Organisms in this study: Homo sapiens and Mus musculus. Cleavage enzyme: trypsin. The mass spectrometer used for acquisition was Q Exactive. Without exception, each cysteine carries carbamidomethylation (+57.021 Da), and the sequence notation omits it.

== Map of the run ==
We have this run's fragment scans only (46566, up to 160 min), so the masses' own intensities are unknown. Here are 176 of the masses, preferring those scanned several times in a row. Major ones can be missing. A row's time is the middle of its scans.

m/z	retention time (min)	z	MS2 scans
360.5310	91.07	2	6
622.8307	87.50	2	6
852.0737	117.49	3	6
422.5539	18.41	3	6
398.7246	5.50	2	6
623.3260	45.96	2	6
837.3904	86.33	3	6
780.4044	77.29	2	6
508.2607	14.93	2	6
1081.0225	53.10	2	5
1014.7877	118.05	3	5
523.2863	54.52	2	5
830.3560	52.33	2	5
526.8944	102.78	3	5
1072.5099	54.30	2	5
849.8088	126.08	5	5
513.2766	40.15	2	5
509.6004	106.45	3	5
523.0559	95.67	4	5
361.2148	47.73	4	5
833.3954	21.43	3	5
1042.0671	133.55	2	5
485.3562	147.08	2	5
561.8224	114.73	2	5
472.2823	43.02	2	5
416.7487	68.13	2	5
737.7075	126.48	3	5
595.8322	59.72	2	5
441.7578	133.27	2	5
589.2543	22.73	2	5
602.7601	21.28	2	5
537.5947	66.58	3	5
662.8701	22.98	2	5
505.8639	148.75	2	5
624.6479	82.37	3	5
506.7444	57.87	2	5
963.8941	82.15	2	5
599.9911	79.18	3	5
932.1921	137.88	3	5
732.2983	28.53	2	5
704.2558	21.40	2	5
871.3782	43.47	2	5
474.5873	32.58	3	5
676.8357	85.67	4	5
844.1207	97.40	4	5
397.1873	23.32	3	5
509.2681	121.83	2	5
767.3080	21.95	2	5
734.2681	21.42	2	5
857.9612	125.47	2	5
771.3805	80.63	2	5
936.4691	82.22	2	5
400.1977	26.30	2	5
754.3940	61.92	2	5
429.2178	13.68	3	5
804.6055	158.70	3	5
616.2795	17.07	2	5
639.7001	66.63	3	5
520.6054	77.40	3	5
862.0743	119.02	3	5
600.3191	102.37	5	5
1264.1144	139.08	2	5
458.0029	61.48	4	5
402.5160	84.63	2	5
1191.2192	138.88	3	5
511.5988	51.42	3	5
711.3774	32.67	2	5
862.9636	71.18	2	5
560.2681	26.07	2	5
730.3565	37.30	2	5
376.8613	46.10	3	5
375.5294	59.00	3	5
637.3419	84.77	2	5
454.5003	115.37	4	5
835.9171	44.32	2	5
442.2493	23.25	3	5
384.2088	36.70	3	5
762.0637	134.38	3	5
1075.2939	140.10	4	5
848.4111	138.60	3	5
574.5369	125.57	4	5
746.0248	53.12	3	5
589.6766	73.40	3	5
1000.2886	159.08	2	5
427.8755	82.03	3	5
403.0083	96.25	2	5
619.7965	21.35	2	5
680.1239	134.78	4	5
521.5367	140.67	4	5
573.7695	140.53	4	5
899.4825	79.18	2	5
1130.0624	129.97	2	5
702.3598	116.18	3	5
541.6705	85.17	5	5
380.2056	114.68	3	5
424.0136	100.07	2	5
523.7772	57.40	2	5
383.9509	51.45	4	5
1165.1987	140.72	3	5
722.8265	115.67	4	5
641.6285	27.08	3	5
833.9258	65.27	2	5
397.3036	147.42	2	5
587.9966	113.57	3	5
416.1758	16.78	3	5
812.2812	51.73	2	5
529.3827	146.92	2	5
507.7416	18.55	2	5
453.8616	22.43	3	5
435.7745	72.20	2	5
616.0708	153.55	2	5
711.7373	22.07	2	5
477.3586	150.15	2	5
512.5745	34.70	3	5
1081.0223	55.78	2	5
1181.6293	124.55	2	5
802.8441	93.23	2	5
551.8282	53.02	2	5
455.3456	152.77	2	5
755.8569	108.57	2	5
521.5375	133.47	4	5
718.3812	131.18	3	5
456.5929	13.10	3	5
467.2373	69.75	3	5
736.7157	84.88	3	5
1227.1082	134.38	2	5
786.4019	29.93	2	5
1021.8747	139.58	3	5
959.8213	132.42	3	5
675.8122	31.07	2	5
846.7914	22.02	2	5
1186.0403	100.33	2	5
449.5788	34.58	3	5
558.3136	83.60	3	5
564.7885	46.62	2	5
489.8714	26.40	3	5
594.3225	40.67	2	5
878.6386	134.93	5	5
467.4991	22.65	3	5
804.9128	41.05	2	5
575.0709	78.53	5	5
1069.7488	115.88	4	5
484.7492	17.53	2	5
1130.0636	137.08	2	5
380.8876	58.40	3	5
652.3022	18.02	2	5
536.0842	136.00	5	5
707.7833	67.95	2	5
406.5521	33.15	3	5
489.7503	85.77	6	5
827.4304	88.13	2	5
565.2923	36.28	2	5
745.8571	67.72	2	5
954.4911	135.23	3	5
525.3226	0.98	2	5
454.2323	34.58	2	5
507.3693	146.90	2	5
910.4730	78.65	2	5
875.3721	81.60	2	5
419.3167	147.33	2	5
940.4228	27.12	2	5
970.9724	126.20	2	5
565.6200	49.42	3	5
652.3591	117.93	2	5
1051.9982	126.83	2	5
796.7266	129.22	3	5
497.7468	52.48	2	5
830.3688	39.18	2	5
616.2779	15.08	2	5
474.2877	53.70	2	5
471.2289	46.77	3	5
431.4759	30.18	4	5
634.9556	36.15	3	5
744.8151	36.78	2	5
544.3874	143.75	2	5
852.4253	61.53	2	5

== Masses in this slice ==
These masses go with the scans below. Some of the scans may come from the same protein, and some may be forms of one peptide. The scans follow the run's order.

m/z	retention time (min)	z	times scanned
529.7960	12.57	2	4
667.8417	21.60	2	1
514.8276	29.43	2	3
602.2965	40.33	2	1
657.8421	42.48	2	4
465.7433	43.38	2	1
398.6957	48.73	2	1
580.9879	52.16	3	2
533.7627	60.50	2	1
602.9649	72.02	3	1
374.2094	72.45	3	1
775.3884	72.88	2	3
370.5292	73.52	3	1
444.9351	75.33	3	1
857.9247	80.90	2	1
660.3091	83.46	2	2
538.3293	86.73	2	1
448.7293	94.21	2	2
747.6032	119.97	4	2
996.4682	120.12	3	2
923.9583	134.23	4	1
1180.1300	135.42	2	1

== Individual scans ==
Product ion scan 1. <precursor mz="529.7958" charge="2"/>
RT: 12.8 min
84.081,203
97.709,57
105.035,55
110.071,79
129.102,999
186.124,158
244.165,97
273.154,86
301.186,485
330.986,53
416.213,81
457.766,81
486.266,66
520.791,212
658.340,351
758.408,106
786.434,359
Fragment ions: immonium K-17 84.081; y1-18 129.102; int GK 186.124; y2 244.165; b3 273.154; y3 301.186; y4 416.213; y8(2+) 457.766; prec-18(2+) 520.791; y6 658.340; b7 758.408; y7 786.434
Proposed sequence: SGKKLEDGPK 99%
Source protein: Elongation factor 1-alpha 1 (EEF1A1, P68104, Homo sapiens) (or a close relative)

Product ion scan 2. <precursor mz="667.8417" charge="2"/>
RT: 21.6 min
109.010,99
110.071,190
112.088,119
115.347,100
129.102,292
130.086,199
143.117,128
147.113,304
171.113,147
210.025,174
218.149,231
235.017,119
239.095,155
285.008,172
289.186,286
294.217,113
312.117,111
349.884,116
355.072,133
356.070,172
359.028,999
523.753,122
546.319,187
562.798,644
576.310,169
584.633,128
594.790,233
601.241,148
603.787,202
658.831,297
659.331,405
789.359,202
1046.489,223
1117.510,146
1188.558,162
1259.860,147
Fragment ions: immonium R-17 112.088; y1-18 129.102; y1-17 130.086; a2 143.117; y1 147.113; b2 171.113; y2 218.149; y3 289.186; b9(2+) 523.753; y5 546.319; b11(2+) 594.790; prec-18(2+) 658.831; prec-17(2+) 659.331; b7 789.359; b9 1046.489; b10 1117.510; b11 1188.558
Proposed sequence: VAMSREDKEAAK 90%
Source protein: Multiple myeloma tumor-associated protein 2 (MMTAG2, Q9BU76, Homo sapiens)

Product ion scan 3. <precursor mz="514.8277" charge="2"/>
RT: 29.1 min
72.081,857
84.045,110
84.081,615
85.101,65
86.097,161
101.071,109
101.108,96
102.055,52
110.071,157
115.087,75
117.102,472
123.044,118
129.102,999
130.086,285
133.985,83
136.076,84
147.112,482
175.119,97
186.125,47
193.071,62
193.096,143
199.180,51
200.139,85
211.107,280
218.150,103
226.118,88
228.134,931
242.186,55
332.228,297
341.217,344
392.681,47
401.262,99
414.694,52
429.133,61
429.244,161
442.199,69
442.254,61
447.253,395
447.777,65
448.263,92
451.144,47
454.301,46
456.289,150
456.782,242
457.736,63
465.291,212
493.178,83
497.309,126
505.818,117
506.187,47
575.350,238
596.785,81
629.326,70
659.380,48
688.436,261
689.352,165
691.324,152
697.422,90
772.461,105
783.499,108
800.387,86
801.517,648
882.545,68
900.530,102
Fragment ions: immonium V 72.081; immonium Q-17 84.045; immonium K-17 84.081; immonium L/I 86.097; immonium Q 101.071; immonium K 101.108; y1-18 129.102; y1-17 130.086; y1 147.112; int GK 186.125; a2 200.139; b2-17 211.107; b2 228.134; int IK 242.186; y3 332.228; b3 341.217; y7(2+) 401.262; y4-18 429.244; y4 447.253; b4 454.301; y8-17(2+) 456.782; y8(2+) 465.291; prec-18(2+) 505.818; y5 575.350; y6 688.436; b6 697.422; y7 801.517; b8 882.545
Proposed sequence: VQLIKN[Deamidated]GKK 99%
Source protein: Small ribosomal subunit protein uS12 (RPS23, P62266, Homo sapiens)

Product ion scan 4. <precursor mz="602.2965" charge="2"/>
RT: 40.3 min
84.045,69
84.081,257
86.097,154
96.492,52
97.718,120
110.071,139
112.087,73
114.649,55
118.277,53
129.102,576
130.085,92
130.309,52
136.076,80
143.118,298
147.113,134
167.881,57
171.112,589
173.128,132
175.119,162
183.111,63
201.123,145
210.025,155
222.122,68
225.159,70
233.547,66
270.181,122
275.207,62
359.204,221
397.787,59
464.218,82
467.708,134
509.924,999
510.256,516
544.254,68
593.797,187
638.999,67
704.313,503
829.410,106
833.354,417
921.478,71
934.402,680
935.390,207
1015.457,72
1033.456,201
Fragment ions: immonium E-18 84.045; immonium R-17 112.087; a2 143.118; b2 171.112; int VT-28 173.128; y1 175.119; int VT-18 183.111; int VT 201.123; b3 270.181; y3 359.204; y8(2+) 467.708; y6 704.313; y7 833.354; y8 934.402; y9-18 1015.457
Proposed sequence: VAVTEGCQPSR 85%
Source protein: Filamin-B (FLNB, O75369, Homo sapiens)

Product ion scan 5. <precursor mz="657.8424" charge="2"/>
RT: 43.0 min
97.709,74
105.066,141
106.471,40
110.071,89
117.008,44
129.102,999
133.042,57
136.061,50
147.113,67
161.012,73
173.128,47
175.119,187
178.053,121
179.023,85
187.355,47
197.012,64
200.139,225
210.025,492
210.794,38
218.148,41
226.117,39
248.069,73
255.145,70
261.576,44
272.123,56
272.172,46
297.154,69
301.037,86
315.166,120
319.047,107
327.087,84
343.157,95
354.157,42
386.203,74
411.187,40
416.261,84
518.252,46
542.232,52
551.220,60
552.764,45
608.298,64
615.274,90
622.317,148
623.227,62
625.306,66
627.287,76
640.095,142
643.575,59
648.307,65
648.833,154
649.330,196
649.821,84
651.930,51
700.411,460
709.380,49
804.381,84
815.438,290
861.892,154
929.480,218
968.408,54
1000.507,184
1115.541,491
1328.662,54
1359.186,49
Fragment ions: y1 175.119; b2 200.139; b3-18 297.154; b3 315.166; b4 386.203; y3 416.261; b6 615.274; y11(2+) 622.317; prec-18(2+) 648.833; prec-17(2+) 649.330; y6 700.411; y7 815.438; y8 929.480; y9 1000.507; y10 1115.541
Proposed sequence: AKDANN[Deamidated]GNLQLR 99%
Source protein: Lupus La protein (SSB, P05455, Homo sapiens)

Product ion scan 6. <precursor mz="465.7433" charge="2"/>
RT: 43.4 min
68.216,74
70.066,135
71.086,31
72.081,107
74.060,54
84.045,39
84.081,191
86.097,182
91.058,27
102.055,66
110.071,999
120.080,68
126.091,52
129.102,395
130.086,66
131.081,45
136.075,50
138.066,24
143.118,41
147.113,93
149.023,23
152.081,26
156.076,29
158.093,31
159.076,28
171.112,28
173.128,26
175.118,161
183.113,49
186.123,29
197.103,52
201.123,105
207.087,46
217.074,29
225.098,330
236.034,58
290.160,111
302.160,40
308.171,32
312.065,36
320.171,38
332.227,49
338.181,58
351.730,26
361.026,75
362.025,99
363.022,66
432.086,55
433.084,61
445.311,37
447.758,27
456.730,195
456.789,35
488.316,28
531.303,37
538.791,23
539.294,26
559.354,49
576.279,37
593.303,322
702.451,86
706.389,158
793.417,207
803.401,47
Fragment ions: immonium P 70.066; immonium L/I 86.097; immonium H 110.071; int SA-28 131.081; immonium Y 136.075; y1-17 158.093; int SA 159.076; int SL-28 173.128; y1 175.118; int SL-18 183.113; a2 197.103; int SL 201.123; b2-18 207.087; b2 225.098; b3-18 320.171; b3 338.181; y5-17 576.279; b6 593.303; y6 706.389; y7 793.417
Proposed sequence: HSLPSAYR 99%
Source protein: Splicing factor, suppressor of white-apricot homolog (SFSWAP, Q12872, Homo sapiens)

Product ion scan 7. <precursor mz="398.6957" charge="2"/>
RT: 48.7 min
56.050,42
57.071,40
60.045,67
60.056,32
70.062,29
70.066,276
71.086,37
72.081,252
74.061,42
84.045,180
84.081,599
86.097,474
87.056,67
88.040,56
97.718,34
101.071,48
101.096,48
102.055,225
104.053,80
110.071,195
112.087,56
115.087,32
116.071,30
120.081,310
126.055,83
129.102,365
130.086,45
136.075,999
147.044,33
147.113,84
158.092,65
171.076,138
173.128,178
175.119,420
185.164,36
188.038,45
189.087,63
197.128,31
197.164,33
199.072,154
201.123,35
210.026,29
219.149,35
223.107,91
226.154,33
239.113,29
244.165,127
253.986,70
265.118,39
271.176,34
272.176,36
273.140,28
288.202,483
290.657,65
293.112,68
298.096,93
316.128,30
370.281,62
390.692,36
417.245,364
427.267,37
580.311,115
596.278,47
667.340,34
Fragment ions: none made
Proposed sequence: no peptide assigned

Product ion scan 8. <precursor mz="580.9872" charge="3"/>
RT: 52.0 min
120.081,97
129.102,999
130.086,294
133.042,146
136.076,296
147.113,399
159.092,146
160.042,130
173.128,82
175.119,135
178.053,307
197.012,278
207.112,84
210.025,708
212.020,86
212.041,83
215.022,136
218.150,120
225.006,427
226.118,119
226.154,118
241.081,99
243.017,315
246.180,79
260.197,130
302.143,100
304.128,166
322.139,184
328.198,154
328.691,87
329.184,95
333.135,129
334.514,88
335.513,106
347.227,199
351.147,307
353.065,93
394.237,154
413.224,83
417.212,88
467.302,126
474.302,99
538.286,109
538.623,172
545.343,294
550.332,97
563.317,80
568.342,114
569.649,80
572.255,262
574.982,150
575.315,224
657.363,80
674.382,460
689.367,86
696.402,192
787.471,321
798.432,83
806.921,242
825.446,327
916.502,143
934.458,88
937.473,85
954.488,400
Fragment ions: y1-18 129.102; y1-17 130.086; y1 147.113; y2 218.150; int PQ 226.118; b2 226.154; y3-18 328.198; y6-18(2+) 328.691; y3-17 329.184; y7(2+) 394.237; b7(2+) 413.224; b4 467.302; y4 474.302; y14(3+) 538.286; y14(3+) M+1 538.623; y5 545.343; b5-18 550.332; b5 568.342; prec-18(3+) 574.982; prec-17(3+) 575.315; y6-17 657.363; y6 674.382; b12-18(2+) 689.367; b6 696.402; y7 787.471; y14(2+) 806.921; b7 825.446; y8 916.502; b8-17 937.473; b8 954.488
Proposed sequence: KPQLTQEELEAKQAK 99%
Source protein: Splicing factor, suppressor of white-apricot homolog (SFSWAP, Q12872, Homo sapiens)

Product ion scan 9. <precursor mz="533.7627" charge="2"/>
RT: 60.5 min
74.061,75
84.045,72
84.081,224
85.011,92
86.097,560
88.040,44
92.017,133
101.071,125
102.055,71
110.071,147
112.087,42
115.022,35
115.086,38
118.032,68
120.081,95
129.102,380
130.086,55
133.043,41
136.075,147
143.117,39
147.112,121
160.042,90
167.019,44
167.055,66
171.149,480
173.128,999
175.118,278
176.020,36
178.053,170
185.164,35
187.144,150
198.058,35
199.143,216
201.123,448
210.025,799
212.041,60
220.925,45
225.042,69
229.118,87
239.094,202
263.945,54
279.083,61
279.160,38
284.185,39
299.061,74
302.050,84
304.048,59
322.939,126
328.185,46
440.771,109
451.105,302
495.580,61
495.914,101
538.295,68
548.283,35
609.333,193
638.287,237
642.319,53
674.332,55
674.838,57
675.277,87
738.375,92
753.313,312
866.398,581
Fragment ions: a1 74.061; immonium E-18 84.045; immonium L/I 86.097; immonium D 88.040; immonium E 102.055; immonium R-17 112.087; immonium Y 136.075; a2 173.128; y1 175.118; b2 201.123; int VID 328.185; y5 638.287; y6 753.313; y7 866.398
Proposed sequence: TVIDYNGER 65%
Source protein: Protein disulfide-isomerase (P4HB, P07237, Homo sapiens), if the peptide is right

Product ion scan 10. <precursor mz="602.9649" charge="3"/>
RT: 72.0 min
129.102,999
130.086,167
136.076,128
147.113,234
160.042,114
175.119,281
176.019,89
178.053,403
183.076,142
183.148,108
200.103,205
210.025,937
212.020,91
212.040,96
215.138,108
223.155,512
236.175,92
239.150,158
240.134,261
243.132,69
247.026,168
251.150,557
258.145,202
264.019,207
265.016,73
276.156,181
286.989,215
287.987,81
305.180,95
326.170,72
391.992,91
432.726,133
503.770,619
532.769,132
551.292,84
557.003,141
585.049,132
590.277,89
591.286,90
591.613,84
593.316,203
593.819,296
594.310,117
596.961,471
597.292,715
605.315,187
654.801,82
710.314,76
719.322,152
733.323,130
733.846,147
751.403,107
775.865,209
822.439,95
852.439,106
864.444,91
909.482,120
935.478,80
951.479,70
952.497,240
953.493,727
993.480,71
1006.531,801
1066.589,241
Fragment ions: y1-18 129.102; y1-17 130.086; y1 147.113; b2-18 239.150; b2-17 240.134; y2-18 258.145; y2 276.156; y7(2+) 432.726; y9(2+) 532.769; y10(2+) 590.277; prec-18(3+) 596.961; prec-17(3+) 597.292; y5 605.315; y11(2+) 654.801; y12-18(2+) 710.314; y12(2+) 719.322; y13(2+) 775.865; y7 864.444; y8 993.480
Proposed sequence: QKLEEDAEMKSLEEK 99%
Source protein: Lupus La protein (SSB, P05455, Homo sapiens)

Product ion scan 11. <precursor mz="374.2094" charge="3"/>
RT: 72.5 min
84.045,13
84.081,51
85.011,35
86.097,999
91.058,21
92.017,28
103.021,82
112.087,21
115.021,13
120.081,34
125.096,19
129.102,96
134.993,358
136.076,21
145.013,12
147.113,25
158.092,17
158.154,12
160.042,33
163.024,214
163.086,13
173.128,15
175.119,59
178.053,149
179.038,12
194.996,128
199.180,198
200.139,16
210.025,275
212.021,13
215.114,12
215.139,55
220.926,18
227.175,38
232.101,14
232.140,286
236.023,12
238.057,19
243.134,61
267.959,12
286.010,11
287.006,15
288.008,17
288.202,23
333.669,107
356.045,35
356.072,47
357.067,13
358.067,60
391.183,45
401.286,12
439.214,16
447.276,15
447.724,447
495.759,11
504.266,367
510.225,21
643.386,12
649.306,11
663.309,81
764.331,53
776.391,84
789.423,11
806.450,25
Fragment ions: immonium L/I 86.097; immonium R-17 112.087; immonium Y 136.076; y1-17 158.092; y1 175.119; a2 199.180; y2-17 215.114; b2 227.175; y2 232.140; y5(2+) 333.669; y6(2+) 391.183; y7-17(2+) 439.214; y7(2+) 447.724; y8(2+) 504.266; y4 510.225; y5-17 649.306; y6-17 764.331
Proposed sequence: ILIDRYDGR 99%
Source protein: Splicing factor, suppressor of white-apricot homolog (SFSWAP, Q12872, Homo sapiens)

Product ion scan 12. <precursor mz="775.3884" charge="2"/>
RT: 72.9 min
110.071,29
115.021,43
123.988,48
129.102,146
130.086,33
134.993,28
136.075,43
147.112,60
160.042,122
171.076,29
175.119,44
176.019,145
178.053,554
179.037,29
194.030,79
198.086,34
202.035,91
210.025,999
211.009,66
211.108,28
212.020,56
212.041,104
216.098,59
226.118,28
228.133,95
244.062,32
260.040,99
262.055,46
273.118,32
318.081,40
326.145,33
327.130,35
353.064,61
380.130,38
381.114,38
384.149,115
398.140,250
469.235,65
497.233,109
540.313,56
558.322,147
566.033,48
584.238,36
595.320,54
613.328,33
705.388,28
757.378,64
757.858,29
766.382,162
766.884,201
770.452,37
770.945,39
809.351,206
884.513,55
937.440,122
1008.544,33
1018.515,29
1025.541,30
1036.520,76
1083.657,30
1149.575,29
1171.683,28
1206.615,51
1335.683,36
Fragment ions: none made
Proposed sequence: unidentified

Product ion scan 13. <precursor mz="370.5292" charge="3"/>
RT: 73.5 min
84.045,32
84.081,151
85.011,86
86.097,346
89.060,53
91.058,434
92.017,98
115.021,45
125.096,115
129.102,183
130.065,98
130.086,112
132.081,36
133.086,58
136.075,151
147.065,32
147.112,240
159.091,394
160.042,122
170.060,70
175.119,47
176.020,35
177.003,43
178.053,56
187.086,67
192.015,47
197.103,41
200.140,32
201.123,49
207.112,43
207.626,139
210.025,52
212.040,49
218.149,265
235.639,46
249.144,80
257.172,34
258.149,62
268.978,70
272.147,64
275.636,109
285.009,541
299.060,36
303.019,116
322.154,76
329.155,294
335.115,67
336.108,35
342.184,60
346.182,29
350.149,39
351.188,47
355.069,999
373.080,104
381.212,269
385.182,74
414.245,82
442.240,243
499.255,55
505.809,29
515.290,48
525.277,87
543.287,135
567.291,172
Fragment ions: immonium K-17 84.081; immonium L/I 86.097; y1-18 129.102; y1-17 130.086; immonium Y 136.075; y1 147.112; immonium W 159.091; b2-17 197.103; y2-18 200.140; y2-17 201.123; y2 218.149; b5(2+) 272.147; y4-17(2+) 275.636; b3 329.155; y3 381.212; a4 414.245; b4 442.240; a5 515.290; b5-18 525.277; b5 543.287; y4 567.291
Proposed sequence: GRDLTWYAK 99%
Source protein: Multiple myeloma tumor-associated protein 2 (MMTAG2, Q9BU76, Homo sapiens)

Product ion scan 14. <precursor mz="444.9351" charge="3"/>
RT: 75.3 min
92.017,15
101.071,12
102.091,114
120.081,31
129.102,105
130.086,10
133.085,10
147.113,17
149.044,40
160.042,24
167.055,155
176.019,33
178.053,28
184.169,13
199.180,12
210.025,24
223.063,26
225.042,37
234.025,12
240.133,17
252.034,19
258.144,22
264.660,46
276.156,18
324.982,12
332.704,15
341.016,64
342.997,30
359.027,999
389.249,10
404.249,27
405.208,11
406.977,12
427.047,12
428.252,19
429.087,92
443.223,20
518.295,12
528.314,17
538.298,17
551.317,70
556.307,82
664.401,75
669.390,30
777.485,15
Fragment ions: a2 101.071; b3-18(2+) 120.081; y1-18 129.102; y1-17 130.086; y1 147.113; b3-17 240.133; y2-18 258.144; y2 276.156; y5(2+) 332.704; y6(2+) 389.249; y3 404.249; b5 443.223; a6 528.314; b6-18 538.298; y4 551.317; b6 556.307; y5 664.401; b7 669.390; y6 777.485
Proposed sequence: GAKEGIILFKEK 99%
Source protein: Lupus La protein (SSB, P05455, Homo sapiens)

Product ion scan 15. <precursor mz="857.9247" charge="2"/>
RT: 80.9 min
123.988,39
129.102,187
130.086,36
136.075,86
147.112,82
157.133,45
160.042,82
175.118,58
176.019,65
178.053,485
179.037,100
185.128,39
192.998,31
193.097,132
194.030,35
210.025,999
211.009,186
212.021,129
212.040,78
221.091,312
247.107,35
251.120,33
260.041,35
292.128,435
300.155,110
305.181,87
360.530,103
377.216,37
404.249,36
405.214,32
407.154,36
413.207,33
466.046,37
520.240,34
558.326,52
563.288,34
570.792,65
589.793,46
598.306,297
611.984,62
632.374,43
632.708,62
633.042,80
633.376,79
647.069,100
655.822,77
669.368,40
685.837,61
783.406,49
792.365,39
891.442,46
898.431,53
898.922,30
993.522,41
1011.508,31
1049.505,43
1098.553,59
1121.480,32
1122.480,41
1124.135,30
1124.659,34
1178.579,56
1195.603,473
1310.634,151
Fragment ions: y1-18 129.102; y1-17 130.086; immonium Y 136.075; y1 147.112; int AL-28 157.133; int AL 185.128; a2 193.097; b2 221.091; b3 292.128; int ALD 300.155; y3 305.181; a4 377.216; y4 404.249; b4 405.214; b5 520.240; y11-17(2+) 589.793; y11(2+) 598.306; y12(2+) 655.822; y6 669.368; y7 783.406; y8 898.431; y9-18 993.522; y9 1011.508; y10 1098.553; y11-17 1178.579; y11 1195.603; y12 1310.634
Proposed sequence: GYALDPSLDNHQVSAK 99%
Source protein: Pre-mRNA-processing factor 17 (CDC40, O60508, Homo sapiens)

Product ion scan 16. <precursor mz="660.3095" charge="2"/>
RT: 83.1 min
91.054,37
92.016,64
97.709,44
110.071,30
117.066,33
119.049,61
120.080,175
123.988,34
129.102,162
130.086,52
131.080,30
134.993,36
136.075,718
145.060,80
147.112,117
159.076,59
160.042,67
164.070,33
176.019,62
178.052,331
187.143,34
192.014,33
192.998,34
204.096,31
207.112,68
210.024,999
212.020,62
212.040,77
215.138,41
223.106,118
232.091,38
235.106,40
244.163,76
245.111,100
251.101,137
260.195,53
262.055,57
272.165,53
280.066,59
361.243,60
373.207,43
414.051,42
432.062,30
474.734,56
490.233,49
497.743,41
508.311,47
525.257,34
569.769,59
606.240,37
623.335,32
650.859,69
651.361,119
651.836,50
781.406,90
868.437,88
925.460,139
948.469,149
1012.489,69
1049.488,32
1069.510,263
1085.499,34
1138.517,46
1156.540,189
Fragment ions: y1-18 129.102; y1-17 130.086; immonium Y 136.075; y1 147.112; a2 223.106; b2 251.101; y10-18(2+) 569.769; y9 1069.510; y10-18 1138.517; y10 1156.540
Proposed sequence: YSESVKEAQEK with a sodium ion in place of a proton (+21.982 Da); the site is not settled 25%
Source protein: Tropomyosin beta chain (TPM2, P07951, Homo sapiens), if the peptide is right

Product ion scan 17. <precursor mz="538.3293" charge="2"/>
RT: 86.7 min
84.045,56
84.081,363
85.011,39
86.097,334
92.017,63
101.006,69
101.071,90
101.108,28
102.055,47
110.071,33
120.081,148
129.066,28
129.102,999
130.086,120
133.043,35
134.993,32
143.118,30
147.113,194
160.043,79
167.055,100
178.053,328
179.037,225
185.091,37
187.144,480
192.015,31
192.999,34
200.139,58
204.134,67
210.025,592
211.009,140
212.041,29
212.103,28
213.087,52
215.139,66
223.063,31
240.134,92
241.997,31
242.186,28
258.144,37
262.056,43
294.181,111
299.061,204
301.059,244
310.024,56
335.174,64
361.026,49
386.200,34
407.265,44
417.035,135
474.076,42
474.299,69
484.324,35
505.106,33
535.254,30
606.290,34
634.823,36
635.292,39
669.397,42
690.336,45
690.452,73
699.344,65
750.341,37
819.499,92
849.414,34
Compared with scan 14, the neutral mass is about 257.14 Da lighter. Recurring here: scan 14's b7 and y1. Shifted by that mass: that scan's y4 to 294.181 (y2 here), y5 to 407.265 (y3 here).
Fragment ions: immonium E-18 84.045; immonium K-17 84.081; immonium L/I 86.097; a2 101.071; immonium K 101.108; immonium E 102.055; immonium F 120.081; b2 129.066; y1-18 129.102; y1-17 130.086; y1 147.113; b3-17 240.134; y2 294.181; b4 386.200; y3 407.265; y8(2+) 474.299; b7 669.397; y6 690.452; y7 819.499
Proposed sequence: GAKEGIILFK 99%
Source protein: Lupus La protein (SSB, P05455, Homo sapiens)

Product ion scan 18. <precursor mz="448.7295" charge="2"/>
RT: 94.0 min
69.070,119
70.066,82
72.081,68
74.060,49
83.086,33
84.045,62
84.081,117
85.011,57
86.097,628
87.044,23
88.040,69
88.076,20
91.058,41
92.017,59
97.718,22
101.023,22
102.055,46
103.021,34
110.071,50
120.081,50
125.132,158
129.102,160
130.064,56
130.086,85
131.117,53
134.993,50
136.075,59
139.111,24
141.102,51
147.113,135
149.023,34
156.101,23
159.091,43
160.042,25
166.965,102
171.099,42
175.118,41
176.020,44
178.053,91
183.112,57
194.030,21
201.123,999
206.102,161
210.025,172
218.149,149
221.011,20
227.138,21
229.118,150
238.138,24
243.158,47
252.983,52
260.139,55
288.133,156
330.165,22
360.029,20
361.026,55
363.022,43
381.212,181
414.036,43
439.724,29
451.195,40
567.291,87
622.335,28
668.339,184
Against scan 13, this peptide measures about 213.12 Da lighter. Shared peaks include scan 13's y1, y2, y3 and y4. Shifted by that mass: scan 13's b4 to 229.118 (b2 here), b5 to 330.165 (b3 here).
Fragment ions: immonium T 74.060; immonium K-17 84.081; immonium L/I 86.097; a1 88.040; y1-18 129.102; y1-17 130.086; immonium Y 136.075; y1 147.113; immonium W 159.091; a2 201.123; y2 218.149; b2 229.118; int TW-28 260.139; int TW 288.133; b3 330.165; y3 381.212; prec-18(2+) 439.724; int TWY 451.195; y4 567.291; y5 668.339
Proposed sequence: DLTWYAK 98%
Source protein: Multiple myeloma tumor-associated protein 2 (MMTAG2, Q9BU76, Homo sapiens)

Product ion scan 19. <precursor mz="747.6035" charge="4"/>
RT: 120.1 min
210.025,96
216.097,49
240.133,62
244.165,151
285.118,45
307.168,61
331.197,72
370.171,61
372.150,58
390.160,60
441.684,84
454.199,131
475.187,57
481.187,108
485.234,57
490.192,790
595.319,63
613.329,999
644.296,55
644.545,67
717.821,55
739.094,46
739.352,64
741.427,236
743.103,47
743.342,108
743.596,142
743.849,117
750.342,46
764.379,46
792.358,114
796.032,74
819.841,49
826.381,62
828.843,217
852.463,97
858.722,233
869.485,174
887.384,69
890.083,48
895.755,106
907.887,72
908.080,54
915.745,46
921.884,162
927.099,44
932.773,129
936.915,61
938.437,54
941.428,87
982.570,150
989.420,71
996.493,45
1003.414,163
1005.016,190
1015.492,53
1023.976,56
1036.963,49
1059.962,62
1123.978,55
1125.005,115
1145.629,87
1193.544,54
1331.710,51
Fragment ions: y2 244.165; b3-18 285.118; y3 331.197; b4-18 372.150; b4 390.160; b5-18 485.234; prec-18(4+) 743.103; prec-17(4+) 743.342; prec-17(4+) M+1 743.596; prec-17(4+) M+2 743.849; y12(2+) 750.342; y20(3+) 796.032; y23(3+) 895.755; y24(3+) 938.437; y17-18(2+) 1015.492; y19(2+) 1125.005; y20(2+) 1193.544
Proposed sequence: SSQSLVHSNGNTYLNWY[Phospho]LQKAGQSPK 70% or SSQSLVHSNGNTY[Phospho]LNWYLQKAGQSPK 5%
Too few site-determining ions to place the modification firmly.
Source protein: Ig kappa chain V-II region 26-10 (P01631, Mus musculus), if the peptide is right

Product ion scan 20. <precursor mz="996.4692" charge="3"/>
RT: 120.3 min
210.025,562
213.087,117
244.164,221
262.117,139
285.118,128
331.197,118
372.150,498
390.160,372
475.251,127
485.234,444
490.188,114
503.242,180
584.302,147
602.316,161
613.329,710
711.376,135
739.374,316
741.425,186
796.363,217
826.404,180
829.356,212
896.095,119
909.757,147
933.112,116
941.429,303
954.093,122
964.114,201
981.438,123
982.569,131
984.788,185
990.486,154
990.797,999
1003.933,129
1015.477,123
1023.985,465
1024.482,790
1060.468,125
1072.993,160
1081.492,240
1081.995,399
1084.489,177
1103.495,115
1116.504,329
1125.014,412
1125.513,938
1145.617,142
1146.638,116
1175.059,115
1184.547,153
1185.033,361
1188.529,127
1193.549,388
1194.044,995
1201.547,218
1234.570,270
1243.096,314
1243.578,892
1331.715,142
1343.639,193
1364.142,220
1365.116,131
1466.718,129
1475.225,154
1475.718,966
Fragment ions: y2 244.164; b3-18 285.118; y3 331.197; b4-18 372.150; b4 390.160; a5 475.251; b5-18 485.234; b5 503.242; b6-18 584.302; b6 602.316; a7 711.376; b7 739.374; b8 826.404; prec-17(3+) 990.797; y17-18(2+) 1015.477; y17(2+) 1024.482; y18(2+) 1081.492; y18(2+) M+1 1081.995; y19-17(2+) 1116.504; y19(2+) 1125.014; y19(2+) M+1 1125.513; y20-18(2+) 1184.547; y20-17(2+) 1185.033; y20(2+) 1193.549; y20(2+) M+1 1194.044; y21-17(2+) 1234.570; y21(2+) 1243.096
Proposed sequence: SSQSLVHSNGNTYLNWY[Phospho]LQKAGQSPK 60% or SSQSLVHSNGNTY[Phospho]LNWYLQKAGQSPK 30%
Too few site-determining ions to place the modification firmly.
Source protein: Ig kappa chain V-II region 26-10 (P01631, Mus musculus)

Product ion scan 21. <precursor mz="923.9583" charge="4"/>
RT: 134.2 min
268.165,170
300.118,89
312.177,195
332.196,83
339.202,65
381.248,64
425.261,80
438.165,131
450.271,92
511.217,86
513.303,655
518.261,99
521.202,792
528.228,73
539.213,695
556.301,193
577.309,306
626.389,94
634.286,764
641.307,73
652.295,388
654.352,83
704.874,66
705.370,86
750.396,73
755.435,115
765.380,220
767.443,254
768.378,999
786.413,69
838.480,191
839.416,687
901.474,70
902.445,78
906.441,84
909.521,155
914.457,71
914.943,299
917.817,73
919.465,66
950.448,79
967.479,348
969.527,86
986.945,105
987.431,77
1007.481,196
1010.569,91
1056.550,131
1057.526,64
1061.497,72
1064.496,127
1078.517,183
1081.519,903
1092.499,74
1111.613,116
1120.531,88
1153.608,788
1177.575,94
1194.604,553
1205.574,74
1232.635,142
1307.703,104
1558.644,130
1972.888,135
Fragment ions: int VAP 268.165; int PSD 300.118; int APLG 339.202; int VAPL 381.248; y5 513.303; int PSDVE 528.228; y11(2+) 577.309; y6 626.389; y7 755.435; prec-17(4+) 919.465; y9 969.527; b17(2+) 986.945; y20-17(2+) 1010.569; y10 1056.550; b20(2+) 1120.531; y11 1153.608; b13 1558.644; b17 1972.888
Proposed sequence: EKNEAENLEENEEPFVAPLGLSVPSDVELPPTAK picked at isotope +1 80%
Source protein: Splicing factor, suppressor of white-apricot homolog (SFSWAP, Q12872, Homo sapiens), if the peptide is right

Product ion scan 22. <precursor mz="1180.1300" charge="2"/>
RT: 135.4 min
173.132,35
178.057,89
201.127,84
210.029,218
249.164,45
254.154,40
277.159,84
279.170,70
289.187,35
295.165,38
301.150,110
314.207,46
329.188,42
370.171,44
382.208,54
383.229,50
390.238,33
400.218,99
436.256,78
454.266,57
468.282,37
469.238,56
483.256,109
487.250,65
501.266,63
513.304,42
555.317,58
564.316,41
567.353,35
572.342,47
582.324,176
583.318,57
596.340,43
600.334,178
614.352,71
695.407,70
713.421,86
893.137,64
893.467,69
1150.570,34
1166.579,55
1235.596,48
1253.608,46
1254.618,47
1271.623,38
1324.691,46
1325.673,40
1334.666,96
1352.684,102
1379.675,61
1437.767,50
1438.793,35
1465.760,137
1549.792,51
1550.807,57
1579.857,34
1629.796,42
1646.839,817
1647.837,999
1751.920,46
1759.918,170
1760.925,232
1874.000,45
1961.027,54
Fragment ions: int SLL 314.207; b4-18 382.208; y4 390.238; b4 400.218; b5-18 469.238; b5 487.250; y5-18 501.266; a6 572.342; b6-18 582.324; b6-17 583.318; b6 600.334; y6-18 614.352; b7-18 695.407; b7 713.421; y15-17 1629.796; y15 1646.839; y15 M+1 1647.837; y16 1759.918; y16 M+1 1760.925
Proposed sequence: AQVTSLLGELQESQSRLEAATK 60%
Source protein: NF-kappa-B essential modulator (IKBKG, Q9Y6K9, Homo sapiens), if the peptide is right

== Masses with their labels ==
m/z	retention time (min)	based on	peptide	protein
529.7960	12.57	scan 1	SGKKLEDGPK	EEF1A1 (or a close relative)
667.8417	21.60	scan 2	VAMSREDKEAAK	MMTAG2
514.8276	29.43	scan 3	VQLIKN[Deamidated]GKK	RPS23
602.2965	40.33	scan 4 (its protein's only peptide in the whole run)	VAVTEGCQPSR	FLNB (rests on one peptide)
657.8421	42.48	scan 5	AKDANN[Deamidated]GNLQLR	SSB
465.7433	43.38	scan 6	HSLPSAYR	SFSWAP
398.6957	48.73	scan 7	unknown	-
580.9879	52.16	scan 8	KPQLTQEELEAKQAK	SFSWAP
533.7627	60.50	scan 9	TVIDYNGER (uncertain)	P4HB, if the peptide is right
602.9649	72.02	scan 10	QKLEEDAEMKSLEEK	SSB
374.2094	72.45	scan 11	ILIDRYDGR	SFSWAP
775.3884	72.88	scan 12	unknown	-
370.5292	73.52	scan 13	GRDLTWYAK	MMTAG2
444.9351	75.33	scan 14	GAKEGIILFKEK	SSB
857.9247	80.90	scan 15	GYALDPSLDNHQVSAK	CDC40
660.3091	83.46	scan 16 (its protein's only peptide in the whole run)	YSESVKEAQEK with a sodium ion in place of a proton (+21.982 Da); the site is not settled (only a guess)	TPM2, if the peptide is right (rests on one peptide)
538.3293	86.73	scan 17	GAKEGIILFK	SSB
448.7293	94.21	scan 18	DLTWYAK	MMTAG2
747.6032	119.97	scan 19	SSQSLVHSNGNTYLNWY[Phospho]LQKAGQSPK (uncertain)	Ig kappa chain V-II region 26-10 (P01631), if the peptide is right
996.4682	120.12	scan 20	SSQSLVHSNGNTYLNWY[Phospho]LQKAGQSPK (site uncertain)	Ig kappa chain V-II region 26-10 (P01631)
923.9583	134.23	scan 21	EKNEAENLEENEEPFVAPLGLSVPSDVELPPTAK picked at isotope +1 (uncertain)	SFSWAP, if the peptide is right
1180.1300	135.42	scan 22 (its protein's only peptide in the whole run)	AQVTSLLGELQESQSRLEAATK (uncertain)	IKBKG, if the peptide is right (rests on one peptide)

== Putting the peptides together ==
- Scans 2, 13 and 18: 3 peptides of Multiple myeloma tumor-associated protein 2 (MMTAG2, Q9BU76, Homo sapiens). These scans cover residues 45-53 and 131-142 of its 263 residues.
- Scans 5, 10, 14 and 17: 4 peptides of Lupus La protein (SSB, P05455, Homo sapiens). These scans cover residues 215-229, 267-278 and 286-297 of its 408 residues.
- Scans 6, 8 and 11: 3 peptides of Splicing factor, suppressor of white-apricot homolog (SFSWAP, Q12872, Homo sapiens). These scans cover residues 69-77, 638-652 and 790-797 of its 951 residues. Scan 21 may belong here too.